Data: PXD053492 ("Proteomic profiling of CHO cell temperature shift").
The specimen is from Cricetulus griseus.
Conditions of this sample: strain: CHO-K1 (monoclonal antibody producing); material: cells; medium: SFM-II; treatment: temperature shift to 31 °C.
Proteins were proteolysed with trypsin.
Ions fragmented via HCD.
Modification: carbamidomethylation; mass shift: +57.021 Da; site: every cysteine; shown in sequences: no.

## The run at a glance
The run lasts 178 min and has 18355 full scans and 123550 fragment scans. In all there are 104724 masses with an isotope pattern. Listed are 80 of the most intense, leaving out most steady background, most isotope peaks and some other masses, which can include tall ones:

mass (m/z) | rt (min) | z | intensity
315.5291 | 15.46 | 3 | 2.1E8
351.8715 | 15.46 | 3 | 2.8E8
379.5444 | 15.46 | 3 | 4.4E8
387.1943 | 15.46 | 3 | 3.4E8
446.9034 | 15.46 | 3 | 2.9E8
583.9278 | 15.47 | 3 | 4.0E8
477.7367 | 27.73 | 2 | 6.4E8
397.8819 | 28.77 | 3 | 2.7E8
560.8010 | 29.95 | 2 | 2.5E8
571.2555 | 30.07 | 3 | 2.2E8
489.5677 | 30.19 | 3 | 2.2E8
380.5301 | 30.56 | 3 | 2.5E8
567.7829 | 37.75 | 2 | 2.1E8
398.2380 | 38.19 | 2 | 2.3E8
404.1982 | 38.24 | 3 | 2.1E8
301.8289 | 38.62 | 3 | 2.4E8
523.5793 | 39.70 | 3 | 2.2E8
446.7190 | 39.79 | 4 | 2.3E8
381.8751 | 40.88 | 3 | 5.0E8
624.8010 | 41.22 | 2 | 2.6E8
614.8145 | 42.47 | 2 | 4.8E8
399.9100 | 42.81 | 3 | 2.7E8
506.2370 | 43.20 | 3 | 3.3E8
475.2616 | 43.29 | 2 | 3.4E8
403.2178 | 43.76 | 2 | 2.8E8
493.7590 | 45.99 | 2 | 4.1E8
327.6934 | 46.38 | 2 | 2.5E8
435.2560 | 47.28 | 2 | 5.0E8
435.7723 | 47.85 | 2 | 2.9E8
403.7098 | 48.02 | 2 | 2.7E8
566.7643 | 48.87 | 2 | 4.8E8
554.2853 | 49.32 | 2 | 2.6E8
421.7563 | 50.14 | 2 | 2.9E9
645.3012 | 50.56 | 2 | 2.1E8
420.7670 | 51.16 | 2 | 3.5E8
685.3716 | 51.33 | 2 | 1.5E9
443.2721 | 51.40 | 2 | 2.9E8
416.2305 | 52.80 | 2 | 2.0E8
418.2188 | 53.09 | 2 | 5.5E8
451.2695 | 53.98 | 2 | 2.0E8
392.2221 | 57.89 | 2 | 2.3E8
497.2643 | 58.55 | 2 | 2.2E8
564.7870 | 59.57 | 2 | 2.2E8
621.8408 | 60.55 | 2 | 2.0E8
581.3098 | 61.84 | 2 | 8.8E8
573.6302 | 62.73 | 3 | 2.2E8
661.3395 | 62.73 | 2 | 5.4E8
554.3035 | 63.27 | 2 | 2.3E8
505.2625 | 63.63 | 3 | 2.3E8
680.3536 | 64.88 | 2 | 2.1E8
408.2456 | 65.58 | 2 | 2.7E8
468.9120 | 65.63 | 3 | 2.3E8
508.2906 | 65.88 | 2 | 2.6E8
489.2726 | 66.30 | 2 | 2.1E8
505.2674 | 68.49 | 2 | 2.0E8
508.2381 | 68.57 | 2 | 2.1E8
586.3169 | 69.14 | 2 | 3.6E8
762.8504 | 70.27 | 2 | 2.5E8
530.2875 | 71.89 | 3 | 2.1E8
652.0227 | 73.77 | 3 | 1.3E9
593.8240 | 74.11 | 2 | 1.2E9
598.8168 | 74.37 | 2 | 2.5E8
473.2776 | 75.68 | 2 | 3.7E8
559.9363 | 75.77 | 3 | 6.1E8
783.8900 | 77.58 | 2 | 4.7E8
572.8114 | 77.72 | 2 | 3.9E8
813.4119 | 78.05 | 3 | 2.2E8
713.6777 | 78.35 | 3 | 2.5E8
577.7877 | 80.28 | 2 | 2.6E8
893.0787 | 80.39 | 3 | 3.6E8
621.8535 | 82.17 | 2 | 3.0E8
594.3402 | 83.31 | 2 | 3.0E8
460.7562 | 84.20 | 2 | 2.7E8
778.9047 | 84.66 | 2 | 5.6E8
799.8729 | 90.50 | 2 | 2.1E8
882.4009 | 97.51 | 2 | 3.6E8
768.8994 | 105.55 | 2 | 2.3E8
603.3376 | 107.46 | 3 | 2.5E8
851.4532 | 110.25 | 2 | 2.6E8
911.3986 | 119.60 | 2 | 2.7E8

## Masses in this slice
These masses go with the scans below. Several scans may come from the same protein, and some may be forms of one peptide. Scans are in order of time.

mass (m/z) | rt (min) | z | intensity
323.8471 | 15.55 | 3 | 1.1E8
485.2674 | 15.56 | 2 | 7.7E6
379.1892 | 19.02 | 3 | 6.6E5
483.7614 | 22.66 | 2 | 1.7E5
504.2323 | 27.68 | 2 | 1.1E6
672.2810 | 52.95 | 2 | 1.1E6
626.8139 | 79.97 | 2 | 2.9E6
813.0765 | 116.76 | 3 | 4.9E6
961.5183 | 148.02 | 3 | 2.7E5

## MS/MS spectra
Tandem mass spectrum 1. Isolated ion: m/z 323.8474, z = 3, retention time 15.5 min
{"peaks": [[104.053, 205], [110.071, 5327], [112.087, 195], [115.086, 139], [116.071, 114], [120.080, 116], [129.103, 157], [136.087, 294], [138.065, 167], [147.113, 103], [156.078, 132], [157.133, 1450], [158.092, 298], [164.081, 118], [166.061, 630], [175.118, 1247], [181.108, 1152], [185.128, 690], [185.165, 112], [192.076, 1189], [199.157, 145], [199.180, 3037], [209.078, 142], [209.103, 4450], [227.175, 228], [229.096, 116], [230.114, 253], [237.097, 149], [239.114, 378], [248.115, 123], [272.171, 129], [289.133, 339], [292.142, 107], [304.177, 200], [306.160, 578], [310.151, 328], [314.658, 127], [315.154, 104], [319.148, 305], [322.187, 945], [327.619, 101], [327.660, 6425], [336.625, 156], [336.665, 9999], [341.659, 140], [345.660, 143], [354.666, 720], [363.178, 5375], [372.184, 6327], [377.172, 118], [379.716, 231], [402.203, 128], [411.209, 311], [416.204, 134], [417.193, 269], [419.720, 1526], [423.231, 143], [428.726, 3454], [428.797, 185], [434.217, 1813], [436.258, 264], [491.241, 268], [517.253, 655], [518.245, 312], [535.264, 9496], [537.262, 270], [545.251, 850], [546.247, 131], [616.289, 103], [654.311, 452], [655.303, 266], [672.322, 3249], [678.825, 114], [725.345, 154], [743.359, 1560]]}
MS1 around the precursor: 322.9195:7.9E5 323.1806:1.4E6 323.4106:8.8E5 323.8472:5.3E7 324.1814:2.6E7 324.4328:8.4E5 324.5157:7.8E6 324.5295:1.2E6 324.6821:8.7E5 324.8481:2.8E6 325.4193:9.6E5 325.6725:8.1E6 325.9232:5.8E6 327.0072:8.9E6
Suggested sequence: IIAHTQMR
Match confidence: 0.99
Not ruled out: none found
Source protein: Large ribosomal subunit protein uL3 (Rpl3, A0A8C2MUL9)
Assigned peaks: [(336.665, "y_5(2+)"), (535.264, "y_4"), (327.660, "y_5-18(2+)"), (372.184, "y_6(2+)"), (363.178, "y_6-18(2+)"), (110.071, "imm(H)"), (209.103, "int AH"), (428.726, "y_7(2+)"), (672.322, "y_5"), (199.180, "a_2"), (434.217, "y_3"), (743.359, "y_6"), (419.720, "y_7-18(2+)"), (157.133, "int IA-28"), (175.118, "y_1"), (181.108, "int AH-28"), (322.187, "int IAH"), (185.128, "int IA"), (517.253, "y_4-18"), (306.160, "y_2"), (654.311, "y_5-18"), (239.114, "int HT"), (289.133, "y_2-17"), (310.151, "int AHT"), (158.092, "y_1-17"), (417.193, "y_3-17"), (655.303, "y_5-17"), (230.114, "int TQ"), (227.175, "b_2"), (104.053, "imm(M)"), (112.087, "imm(R-17)"), (725.345, "y_6-18"), (423.231, "int IAHT"), (416.204, "y_3-18"), (292.142, "int AHT-18")]

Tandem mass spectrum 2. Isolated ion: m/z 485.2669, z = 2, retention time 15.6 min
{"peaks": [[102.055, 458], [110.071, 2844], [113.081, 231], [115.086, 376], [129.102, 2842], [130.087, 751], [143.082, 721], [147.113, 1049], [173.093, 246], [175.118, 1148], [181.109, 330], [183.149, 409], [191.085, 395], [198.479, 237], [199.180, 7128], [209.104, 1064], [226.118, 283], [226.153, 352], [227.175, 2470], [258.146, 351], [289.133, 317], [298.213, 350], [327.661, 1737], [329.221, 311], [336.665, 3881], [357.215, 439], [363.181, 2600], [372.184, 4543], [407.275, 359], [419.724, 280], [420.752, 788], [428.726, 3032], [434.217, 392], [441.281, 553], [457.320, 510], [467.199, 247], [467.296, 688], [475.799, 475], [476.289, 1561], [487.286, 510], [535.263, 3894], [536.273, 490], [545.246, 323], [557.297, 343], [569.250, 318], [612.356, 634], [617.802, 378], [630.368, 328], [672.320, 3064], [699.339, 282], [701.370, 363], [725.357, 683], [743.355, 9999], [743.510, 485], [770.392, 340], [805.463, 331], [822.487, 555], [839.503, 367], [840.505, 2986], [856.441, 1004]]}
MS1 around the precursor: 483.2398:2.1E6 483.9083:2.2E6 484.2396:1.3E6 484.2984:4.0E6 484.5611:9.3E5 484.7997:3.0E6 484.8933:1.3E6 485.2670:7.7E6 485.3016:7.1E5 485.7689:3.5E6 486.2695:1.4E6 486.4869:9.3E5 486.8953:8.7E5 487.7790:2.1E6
Same neutral mass as scan 1, in a different charge state and at about the same time. Recurring here: that scan's y_1, y_3, y_4, y_5, y_5(2+), y_6, y_6(2+) and y_7(2+).
Suggested sequence: IIAHTQMR
Match confidence: 0.99
Not ruled out: none found
Source protein: Large ribosomal subunit protein uL3 (Rpl3, A0A8C2MUL9)
Assigned peaks: [(743.355, "y_6"), (199.180, "a_2"), (372.184, "y_6(2+)"), (535.263, "y_4"), (336.665, "y_5(2+)"), (672.320, "y_5"), (428.726, "y_7(2+)"), (110.071, "imm(H)"), (363.181, "y_6-18(2+)"), (227.175, "b_2"), (327.661, "y_5-18(2+)"), (175.118, "y_1"), (209.104, "int AH"), (856.441, "y_7"), (725.357, "y_6-18"), (434.217, "y_3"), (298.213, "b_3"), (181.109, "int AH-28"), (289.133, "y_2-17"), (419.724, "y_7-18(2+)")]

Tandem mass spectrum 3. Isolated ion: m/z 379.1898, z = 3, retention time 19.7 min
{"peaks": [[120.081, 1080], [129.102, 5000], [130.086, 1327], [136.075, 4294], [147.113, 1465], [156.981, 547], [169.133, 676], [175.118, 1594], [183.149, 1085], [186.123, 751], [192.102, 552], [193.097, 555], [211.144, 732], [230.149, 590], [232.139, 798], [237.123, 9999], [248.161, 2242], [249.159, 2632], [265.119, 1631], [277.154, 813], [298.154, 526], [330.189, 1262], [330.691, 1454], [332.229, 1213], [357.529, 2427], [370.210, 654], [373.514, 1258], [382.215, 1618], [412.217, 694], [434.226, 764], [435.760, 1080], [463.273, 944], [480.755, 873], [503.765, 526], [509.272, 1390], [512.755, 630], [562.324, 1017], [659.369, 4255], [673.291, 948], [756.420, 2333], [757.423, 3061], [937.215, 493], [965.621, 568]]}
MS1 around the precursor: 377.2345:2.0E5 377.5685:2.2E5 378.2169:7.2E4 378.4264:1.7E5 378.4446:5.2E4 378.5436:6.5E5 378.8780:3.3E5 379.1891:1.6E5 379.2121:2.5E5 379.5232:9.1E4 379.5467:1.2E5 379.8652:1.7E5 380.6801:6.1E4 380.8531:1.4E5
Suggested sequence: KWQDDMGKK
Match confidence: 0.90
Not ruled out: none found
Source protein: Large ribosomal subunit protein uL3 (Rpl3, A0A8C2MUL9)
Assigned peaks: [(129.102, "y_1-18"), (147.113, "y_1"), (130.086, "y_1-17"), (373.514, "precursor-17(3+)"), (332.229, "y_3"), (673.291, "b_5"), (463.273, "y_4"), (232.139, "y_4(2+)"), (298.154, "b_2-17")]
Likely also present: TYIPPKGETK/3 at m/z 378.54, with y_2 248.161, b_2 265.119, y_4 434.226, y_5 562.324, y_6 659.369, y_7 756.420, b_7 757.423

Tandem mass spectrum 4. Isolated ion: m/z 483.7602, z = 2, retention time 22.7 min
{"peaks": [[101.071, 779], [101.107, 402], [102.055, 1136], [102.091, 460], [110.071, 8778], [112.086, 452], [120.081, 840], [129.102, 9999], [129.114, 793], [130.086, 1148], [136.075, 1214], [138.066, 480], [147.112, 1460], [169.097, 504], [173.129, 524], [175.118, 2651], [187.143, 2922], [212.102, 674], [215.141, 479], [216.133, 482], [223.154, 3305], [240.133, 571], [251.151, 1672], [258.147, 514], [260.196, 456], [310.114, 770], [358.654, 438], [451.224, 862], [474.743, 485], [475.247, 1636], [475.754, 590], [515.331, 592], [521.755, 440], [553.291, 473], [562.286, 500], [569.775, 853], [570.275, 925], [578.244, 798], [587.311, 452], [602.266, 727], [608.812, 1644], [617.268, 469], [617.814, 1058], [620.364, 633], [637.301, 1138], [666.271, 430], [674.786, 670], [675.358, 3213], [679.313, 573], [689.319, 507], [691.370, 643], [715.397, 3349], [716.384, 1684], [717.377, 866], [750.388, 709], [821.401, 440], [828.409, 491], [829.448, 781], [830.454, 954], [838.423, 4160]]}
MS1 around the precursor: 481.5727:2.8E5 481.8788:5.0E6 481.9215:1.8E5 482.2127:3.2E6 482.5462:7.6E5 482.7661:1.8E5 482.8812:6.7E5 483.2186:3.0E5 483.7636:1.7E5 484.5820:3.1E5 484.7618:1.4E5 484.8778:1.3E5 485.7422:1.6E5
Suggested sequence: KYCQVIR
Match confidence: 0.90
Not ruled out: none found
Source protein: Large ribosomal subunit protein uL3 (Rpl3, A0A8C2MUL9)
Assigned peaks: [(838.423, "y_6"), (675.358, "y_5"), (175.118, "y_1"), (475.247, "precursor-17(2+)"), (136.075, "imm(Y)"), (129.114, "imm(R)"), (101.071, "imm(Q)"), (515.331, "y_4"), (679.313, "b_5"), (112.086, "imm(R-17)"), (821.401, "y_6-17"), (101.107, "a_1")]

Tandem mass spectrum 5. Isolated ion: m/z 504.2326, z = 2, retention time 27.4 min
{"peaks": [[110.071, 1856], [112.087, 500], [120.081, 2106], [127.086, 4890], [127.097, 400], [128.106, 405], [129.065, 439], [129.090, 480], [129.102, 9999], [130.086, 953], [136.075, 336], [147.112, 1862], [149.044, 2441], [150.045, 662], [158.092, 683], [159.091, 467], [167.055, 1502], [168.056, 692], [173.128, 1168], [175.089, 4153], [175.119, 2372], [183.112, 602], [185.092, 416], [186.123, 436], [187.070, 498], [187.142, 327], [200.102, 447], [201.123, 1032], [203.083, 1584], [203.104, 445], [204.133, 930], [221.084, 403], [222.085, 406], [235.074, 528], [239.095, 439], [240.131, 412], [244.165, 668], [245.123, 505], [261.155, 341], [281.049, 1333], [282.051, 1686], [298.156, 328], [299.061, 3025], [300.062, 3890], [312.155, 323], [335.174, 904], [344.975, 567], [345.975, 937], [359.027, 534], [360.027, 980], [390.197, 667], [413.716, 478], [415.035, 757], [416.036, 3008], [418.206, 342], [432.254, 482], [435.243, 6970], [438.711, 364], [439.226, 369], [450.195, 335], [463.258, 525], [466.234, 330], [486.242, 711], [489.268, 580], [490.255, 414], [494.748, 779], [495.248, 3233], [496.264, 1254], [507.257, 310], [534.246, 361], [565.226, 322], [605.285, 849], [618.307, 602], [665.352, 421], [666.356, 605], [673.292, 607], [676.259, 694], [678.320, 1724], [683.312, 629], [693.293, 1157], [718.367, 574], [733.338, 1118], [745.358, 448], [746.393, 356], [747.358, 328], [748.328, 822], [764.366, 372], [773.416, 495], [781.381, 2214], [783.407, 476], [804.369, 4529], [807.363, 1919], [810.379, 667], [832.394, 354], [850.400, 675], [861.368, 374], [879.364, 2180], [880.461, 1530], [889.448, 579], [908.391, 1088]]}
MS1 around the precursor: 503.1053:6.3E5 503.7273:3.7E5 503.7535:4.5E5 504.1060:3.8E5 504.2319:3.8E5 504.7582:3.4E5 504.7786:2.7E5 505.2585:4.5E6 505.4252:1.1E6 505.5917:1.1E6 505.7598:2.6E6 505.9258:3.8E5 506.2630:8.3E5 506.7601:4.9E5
Relative to scan 3, this peptide measures about 128.10 Da lighter. Recurring here: that scan's b_5 and y_1. Moved by the same mass: scan 3's y_3 to 204.133 (y_2 here), y_4 to 335.174 (y_3 here).
Suggested sequence: KWQDDMGK
Match confidence: 0.90
Not ruled out: none found
Source protein: Large ribosomal subunit protein uL3 (Rpl3, A0A8C2MUL9)
Assigned peaks: [(129.102, "y_1-18"), (879.364, "y_7"), (147.112, "y_1"), (130.086, "y_1-17"), (204.133, "y_2"), (335.174, "y_3"), (676.259, "y_6-17"), (673.292, "b_5"), (159.091, "imm(W)"), (186.123, "y_2-18"), (450.195, "y_4"), (298.156, "b_2-17"), (565.226, "y_5")]
Likely also present: AMADEVNEK/2 at m/z 503.73, with b_2 203.083, y_3 390.197, y_4 489.268, y_5 618.307, y_6 733.338, y_7 804.369

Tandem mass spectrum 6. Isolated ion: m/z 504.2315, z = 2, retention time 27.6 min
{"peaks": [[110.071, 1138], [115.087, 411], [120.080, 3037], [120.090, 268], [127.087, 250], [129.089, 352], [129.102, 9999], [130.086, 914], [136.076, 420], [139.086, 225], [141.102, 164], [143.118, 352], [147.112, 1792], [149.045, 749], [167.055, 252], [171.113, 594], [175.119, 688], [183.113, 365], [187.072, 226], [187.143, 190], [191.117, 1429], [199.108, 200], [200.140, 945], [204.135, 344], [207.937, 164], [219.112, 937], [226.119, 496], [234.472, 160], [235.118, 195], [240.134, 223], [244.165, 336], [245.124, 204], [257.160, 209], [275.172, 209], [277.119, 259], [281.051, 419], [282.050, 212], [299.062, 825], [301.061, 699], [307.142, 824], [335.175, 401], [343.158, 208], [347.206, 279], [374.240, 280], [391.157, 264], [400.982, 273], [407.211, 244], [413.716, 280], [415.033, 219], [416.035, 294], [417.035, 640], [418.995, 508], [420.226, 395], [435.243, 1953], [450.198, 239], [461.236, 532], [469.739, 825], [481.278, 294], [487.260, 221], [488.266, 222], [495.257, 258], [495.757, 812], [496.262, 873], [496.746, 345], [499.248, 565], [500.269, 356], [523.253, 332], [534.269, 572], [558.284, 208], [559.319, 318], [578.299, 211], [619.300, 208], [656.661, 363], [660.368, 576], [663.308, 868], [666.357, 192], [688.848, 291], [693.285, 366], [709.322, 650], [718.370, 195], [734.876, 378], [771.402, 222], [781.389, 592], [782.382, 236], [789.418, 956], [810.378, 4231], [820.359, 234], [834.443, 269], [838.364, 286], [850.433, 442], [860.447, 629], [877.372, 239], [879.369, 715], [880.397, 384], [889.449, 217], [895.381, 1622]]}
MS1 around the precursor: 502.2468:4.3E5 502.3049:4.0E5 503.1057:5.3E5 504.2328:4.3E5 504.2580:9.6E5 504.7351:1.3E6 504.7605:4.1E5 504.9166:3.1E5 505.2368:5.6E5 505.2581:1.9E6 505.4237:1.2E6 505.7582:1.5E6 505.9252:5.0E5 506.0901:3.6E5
Same precursor as scan 5 and at about the same time. Recurring here: that scan's y_1, y_2, y_3, y_4 and y_7.
Suggested sequence: KWQDDMGK
Match confidence: 0.90
Not ruled out: none found
Source protein: Large ribosomal subunit protein uL3 (Rpl3, A0A8C2MUL9)
Assigned peaks: [(129.102, "y_1-18"), (147.112, "y_1"), (130.086, "y_1-17"), (879.369, "y_7"), (335.175, "y_3"), (693.285, "y_6"), (204.135, "y_2"), (450.198, "y_4")]

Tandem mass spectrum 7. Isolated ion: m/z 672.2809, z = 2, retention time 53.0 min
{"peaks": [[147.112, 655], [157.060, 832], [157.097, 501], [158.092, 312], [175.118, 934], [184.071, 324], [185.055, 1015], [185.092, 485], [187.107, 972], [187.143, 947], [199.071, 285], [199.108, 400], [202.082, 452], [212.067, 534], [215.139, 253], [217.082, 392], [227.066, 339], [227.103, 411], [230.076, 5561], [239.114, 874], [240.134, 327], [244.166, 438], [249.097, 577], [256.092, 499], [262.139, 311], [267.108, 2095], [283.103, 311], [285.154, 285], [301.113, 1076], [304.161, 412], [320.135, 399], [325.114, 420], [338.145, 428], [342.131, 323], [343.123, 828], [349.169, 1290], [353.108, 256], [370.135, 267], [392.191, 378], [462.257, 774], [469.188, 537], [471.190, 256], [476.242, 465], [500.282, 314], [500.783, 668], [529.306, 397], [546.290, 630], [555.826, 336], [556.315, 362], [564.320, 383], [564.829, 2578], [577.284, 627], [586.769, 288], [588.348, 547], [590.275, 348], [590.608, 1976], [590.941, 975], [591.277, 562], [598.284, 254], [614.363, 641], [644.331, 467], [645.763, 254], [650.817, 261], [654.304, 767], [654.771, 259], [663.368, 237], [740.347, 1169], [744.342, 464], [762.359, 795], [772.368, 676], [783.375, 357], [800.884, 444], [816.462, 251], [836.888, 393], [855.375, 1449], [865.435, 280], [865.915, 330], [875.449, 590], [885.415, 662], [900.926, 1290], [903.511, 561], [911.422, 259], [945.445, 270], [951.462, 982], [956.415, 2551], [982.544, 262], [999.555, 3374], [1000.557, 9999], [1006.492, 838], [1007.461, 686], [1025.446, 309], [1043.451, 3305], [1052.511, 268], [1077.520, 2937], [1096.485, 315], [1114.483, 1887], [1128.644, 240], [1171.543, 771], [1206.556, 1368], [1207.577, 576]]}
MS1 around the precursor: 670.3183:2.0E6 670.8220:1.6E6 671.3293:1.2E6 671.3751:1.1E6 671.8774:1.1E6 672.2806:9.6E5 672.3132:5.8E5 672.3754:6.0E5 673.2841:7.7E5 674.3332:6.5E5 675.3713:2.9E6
Suggested sequence: N[+0.9840]NASTDYDLSDK
Match confidence: 0.50
Not ruled out: NN[+0.9840]ASTDYDLSDK (0.45)
Same sequence; the site is what is uncertain.
Source protein: Large ribosomal subunit protein uL3 (Rpl3, A0A8C2MUL9)
Assigned peaks for the first candidate: [(230.076, "b_2"), (1043.451, "y_9"), (956.415, "y_8"), (1114.483, "y_10"), (855.375, "y_7"), (349.169, "y_3"), (740.347, "y_6"), (301.113, "b_3"), (462.257, "y_4"), (147.112, "y_1"), (577.284, "y_5"), (212.067, "b_2-18"), (202.082, "a_2"), (1096.485, "y_10-18"), (262.139, "y_2"), (283.103, "b_3-18"), (1025.446, "y_9-18"), (370.135, "b_4-18"), (471.190, "b_5-18")]

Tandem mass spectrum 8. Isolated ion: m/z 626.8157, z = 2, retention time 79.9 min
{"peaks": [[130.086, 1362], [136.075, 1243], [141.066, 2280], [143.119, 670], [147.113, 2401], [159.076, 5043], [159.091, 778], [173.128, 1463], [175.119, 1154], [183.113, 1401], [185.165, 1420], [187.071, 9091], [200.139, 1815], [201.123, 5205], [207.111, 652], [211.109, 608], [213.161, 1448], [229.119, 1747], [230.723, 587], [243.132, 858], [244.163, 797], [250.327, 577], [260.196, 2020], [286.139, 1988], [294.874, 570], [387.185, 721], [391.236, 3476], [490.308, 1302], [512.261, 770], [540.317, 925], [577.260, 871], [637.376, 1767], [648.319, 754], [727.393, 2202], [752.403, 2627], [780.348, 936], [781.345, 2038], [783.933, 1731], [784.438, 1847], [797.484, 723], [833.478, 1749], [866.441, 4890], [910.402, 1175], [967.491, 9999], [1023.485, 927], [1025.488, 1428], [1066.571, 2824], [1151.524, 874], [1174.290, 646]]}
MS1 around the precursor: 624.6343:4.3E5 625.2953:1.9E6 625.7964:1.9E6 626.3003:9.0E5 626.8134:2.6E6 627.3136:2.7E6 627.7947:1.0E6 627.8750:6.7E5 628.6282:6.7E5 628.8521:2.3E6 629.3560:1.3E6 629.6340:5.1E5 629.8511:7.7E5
Suggested sequence: GEVTNDFVMLK
Match confidence: 0.99
Not ruled out: none found
Source protein: Large ribosomal subunit protein uL3 (Rpl3, A0A8C2MUL9)
Assigned peaks: [(967.491, "y_8"), (187.071, "b_2"), (201.123, "int VT"), (159.076, "a_2"), (866.441, "y_7"), (391.236, "y_3"), (1066.571, "y_9"), (752.403, "y_6"), (147.113, "y_1"), (260.196, "y_2"), (286.139, "b_3"), (637.376, "y_5"), (229.119, "int EV"), (173.128, "int VT-28"), (183.113, "int VT-18"), (130.086, "y_1-17"), (490.308, "y_4"), (387.185, "b_4"), (211.109, "int EV-18")]

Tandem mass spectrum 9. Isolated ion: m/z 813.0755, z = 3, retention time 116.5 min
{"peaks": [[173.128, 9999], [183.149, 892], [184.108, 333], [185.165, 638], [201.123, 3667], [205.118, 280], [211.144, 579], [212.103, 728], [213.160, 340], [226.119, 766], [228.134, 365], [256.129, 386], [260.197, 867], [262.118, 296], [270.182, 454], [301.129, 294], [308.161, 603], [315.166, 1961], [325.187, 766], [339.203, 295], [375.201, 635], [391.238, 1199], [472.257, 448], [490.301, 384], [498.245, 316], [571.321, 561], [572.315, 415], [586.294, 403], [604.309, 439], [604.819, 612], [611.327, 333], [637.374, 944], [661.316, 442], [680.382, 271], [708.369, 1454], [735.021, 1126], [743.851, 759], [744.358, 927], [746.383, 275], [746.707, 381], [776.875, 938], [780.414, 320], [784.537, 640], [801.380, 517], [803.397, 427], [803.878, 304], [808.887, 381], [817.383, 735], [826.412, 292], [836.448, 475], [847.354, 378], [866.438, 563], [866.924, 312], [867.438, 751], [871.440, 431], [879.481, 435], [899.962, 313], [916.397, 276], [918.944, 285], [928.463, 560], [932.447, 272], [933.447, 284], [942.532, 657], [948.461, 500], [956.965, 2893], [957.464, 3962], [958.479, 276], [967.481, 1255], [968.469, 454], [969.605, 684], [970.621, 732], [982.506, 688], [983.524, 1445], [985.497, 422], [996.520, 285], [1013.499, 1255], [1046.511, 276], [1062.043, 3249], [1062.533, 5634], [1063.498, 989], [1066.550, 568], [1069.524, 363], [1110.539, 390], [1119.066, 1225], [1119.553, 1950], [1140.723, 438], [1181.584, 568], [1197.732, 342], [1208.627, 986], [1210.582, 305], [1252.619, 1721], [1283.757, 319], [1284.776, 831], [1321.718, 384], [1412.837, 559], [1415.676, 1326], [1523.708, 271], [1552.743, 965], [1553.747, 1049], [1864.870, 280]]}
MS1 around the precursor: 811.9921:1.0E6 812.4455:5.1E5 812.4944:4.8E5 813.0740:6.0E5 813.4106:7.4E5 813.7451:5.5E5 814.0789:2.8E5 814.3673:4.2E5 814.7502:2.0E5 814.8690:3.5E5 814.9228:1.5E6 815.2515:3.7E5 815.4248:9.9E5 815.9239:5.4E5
Relative to scan 8, the neutral mass is about 1184.59 Da heavier. Recurring here: that scan's y_2, y_3, y_4, y_5, y_7, y_8 and y_9.
Suggested sequence: SINPLGGFVHYGEVTNDFVMLK
Match confidence: 0.99
Not ruled out: none found
Source protein: Large ribosomal subunit protein uL3 (Rpl3, A0A8C2MUL9)
Assigned peaks: [(173.128, "a_2"), (957.464, "y_17(2+) iso1"), (201.123, "b_2"), (1062.043, "y_19(2+)"), (956.965, "y_17(2+)"), (315.166, "b_3"), (1252.619, "y_11"), (1415.676, "y_12"), (967.481, "y_8"), (1013.499, "y_18(2+)"), (1119.066, "y_20(2+)"), (391.238, "y_3"), (1553.747, "b_15-18"), (1552.743, "y_13"), (637.374, "y_5"), (776.875, "y_13(2+)"), (183.149, "int PL-28"), (260.197, "y_2"), (325.187, "int INP"), (212.103, "int NP"), (375.201, "int LGGF"), (211.144, "int PL"), (1066.550, "y_9"), (866.438, "y_7"), (571.321, "int PLGGFV"), (928.463, "y_16(2+)"), (948.461, "y_17-17(2+)"), (472.257, "int PLGGF"), (1110.539, "y_20-17(2+)"), (490.301, "y_4"), (228.134, "int IN"), (184.108, "int NP-28"), (899.962, "y_15(2+)"), (262.118, "int GGF"), (301.129, "int HY"), (826.412, "y_14(2+)")]

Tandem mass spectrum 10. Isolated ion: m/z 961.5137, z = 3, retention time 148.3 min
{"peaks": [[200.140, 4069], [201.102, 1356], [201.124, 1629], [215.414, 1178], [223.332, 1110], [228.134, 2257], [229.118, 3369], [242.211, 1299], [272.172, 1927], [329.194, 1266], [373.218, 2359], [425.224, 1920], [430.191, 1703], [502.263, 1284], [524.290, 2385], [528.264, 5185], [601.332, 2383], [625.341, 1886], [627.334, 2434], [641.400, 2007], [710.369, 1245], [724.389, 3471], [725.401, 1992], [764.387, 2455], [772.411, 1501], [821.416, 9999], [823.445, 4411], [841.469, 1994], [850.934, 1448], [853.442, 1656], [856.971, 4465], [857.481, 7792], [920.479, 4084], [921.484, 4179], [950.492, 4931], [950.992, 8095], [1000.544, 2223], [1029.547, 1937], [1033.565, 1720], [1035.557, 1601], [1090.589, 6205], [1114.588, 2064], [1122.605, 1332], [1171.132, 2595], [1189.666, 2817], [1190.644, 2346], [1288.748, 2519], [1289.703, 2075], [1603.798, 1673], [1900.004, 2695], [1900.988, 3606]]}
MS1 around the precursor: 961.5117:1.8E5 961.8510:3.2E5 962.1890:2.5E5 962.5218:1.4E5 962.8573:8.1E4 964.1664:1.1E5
Suggested sequence: EVVEAVTIVETPPMVVVGIVGYVETPR
Match confidence: 0.90
Not ruled out: none found
Source protein: Large ribosomal subunit protein uL3 (Rpl3, A0A8C2MUL9)
Assigned peaks: [(821.416, "y_7"), (1090.589, "y_10"), (528.264, "b_5"), (856.971, "y_16(2+)"), (823.445, "b_8-18"), (921.484, "y_8 iso1"), (920.479, "y_8"), (229.118, "b_2"), (1189.666, "y_11"), (764.387, "y_6"), (627.334, "b_6"), (524.290, "int PPMVV"), (601.332, "y_5"), (373.218, "y_3"), (841.469, "b_8"), (272.172, "y_2"), (425.224, "int PPMV"), (1033.565, "y_9"), (201.124, "a_2"), (502.263, "y_4"), (710.369, "b_7-18")]

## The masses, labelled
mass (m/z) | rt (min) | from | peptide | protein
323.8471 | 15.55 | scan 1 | IIAHTQMR | Rpl3
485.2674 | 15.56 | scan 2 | IIAHTQMR | Rpl3
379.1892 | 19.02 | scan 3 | KWQDDMGKK | Rpl3
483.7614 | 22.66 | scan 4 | KYCQVIR | Rpl3
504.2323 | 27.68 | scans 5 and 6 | KWQDDMGK | Rpl3
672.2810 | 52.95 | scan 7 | N[+0.9840]NASTDYDLSDK (site uncertain) | Rpl3
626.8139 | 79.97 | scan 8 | GEVTNDFVMLK | Rpl3
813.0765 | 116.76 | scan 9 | SINPLGGFVHYGEVTNDFVMLK | Rpl3
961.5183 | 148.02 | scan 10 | EVVEAVTIVETPPMVVVGIVGYVETPR | Rpl3

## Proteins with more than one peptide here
- Scans 1, 2, 3, 4, 5, 6, 7, 8, 9 and 10: 8 peptides of Large ribosomal subunit protein uL3 (Rpl3, A0A8C2MUL9). These scans cover residues 72-98, 137-145, 156-170 and 302-335 of its 404 residues.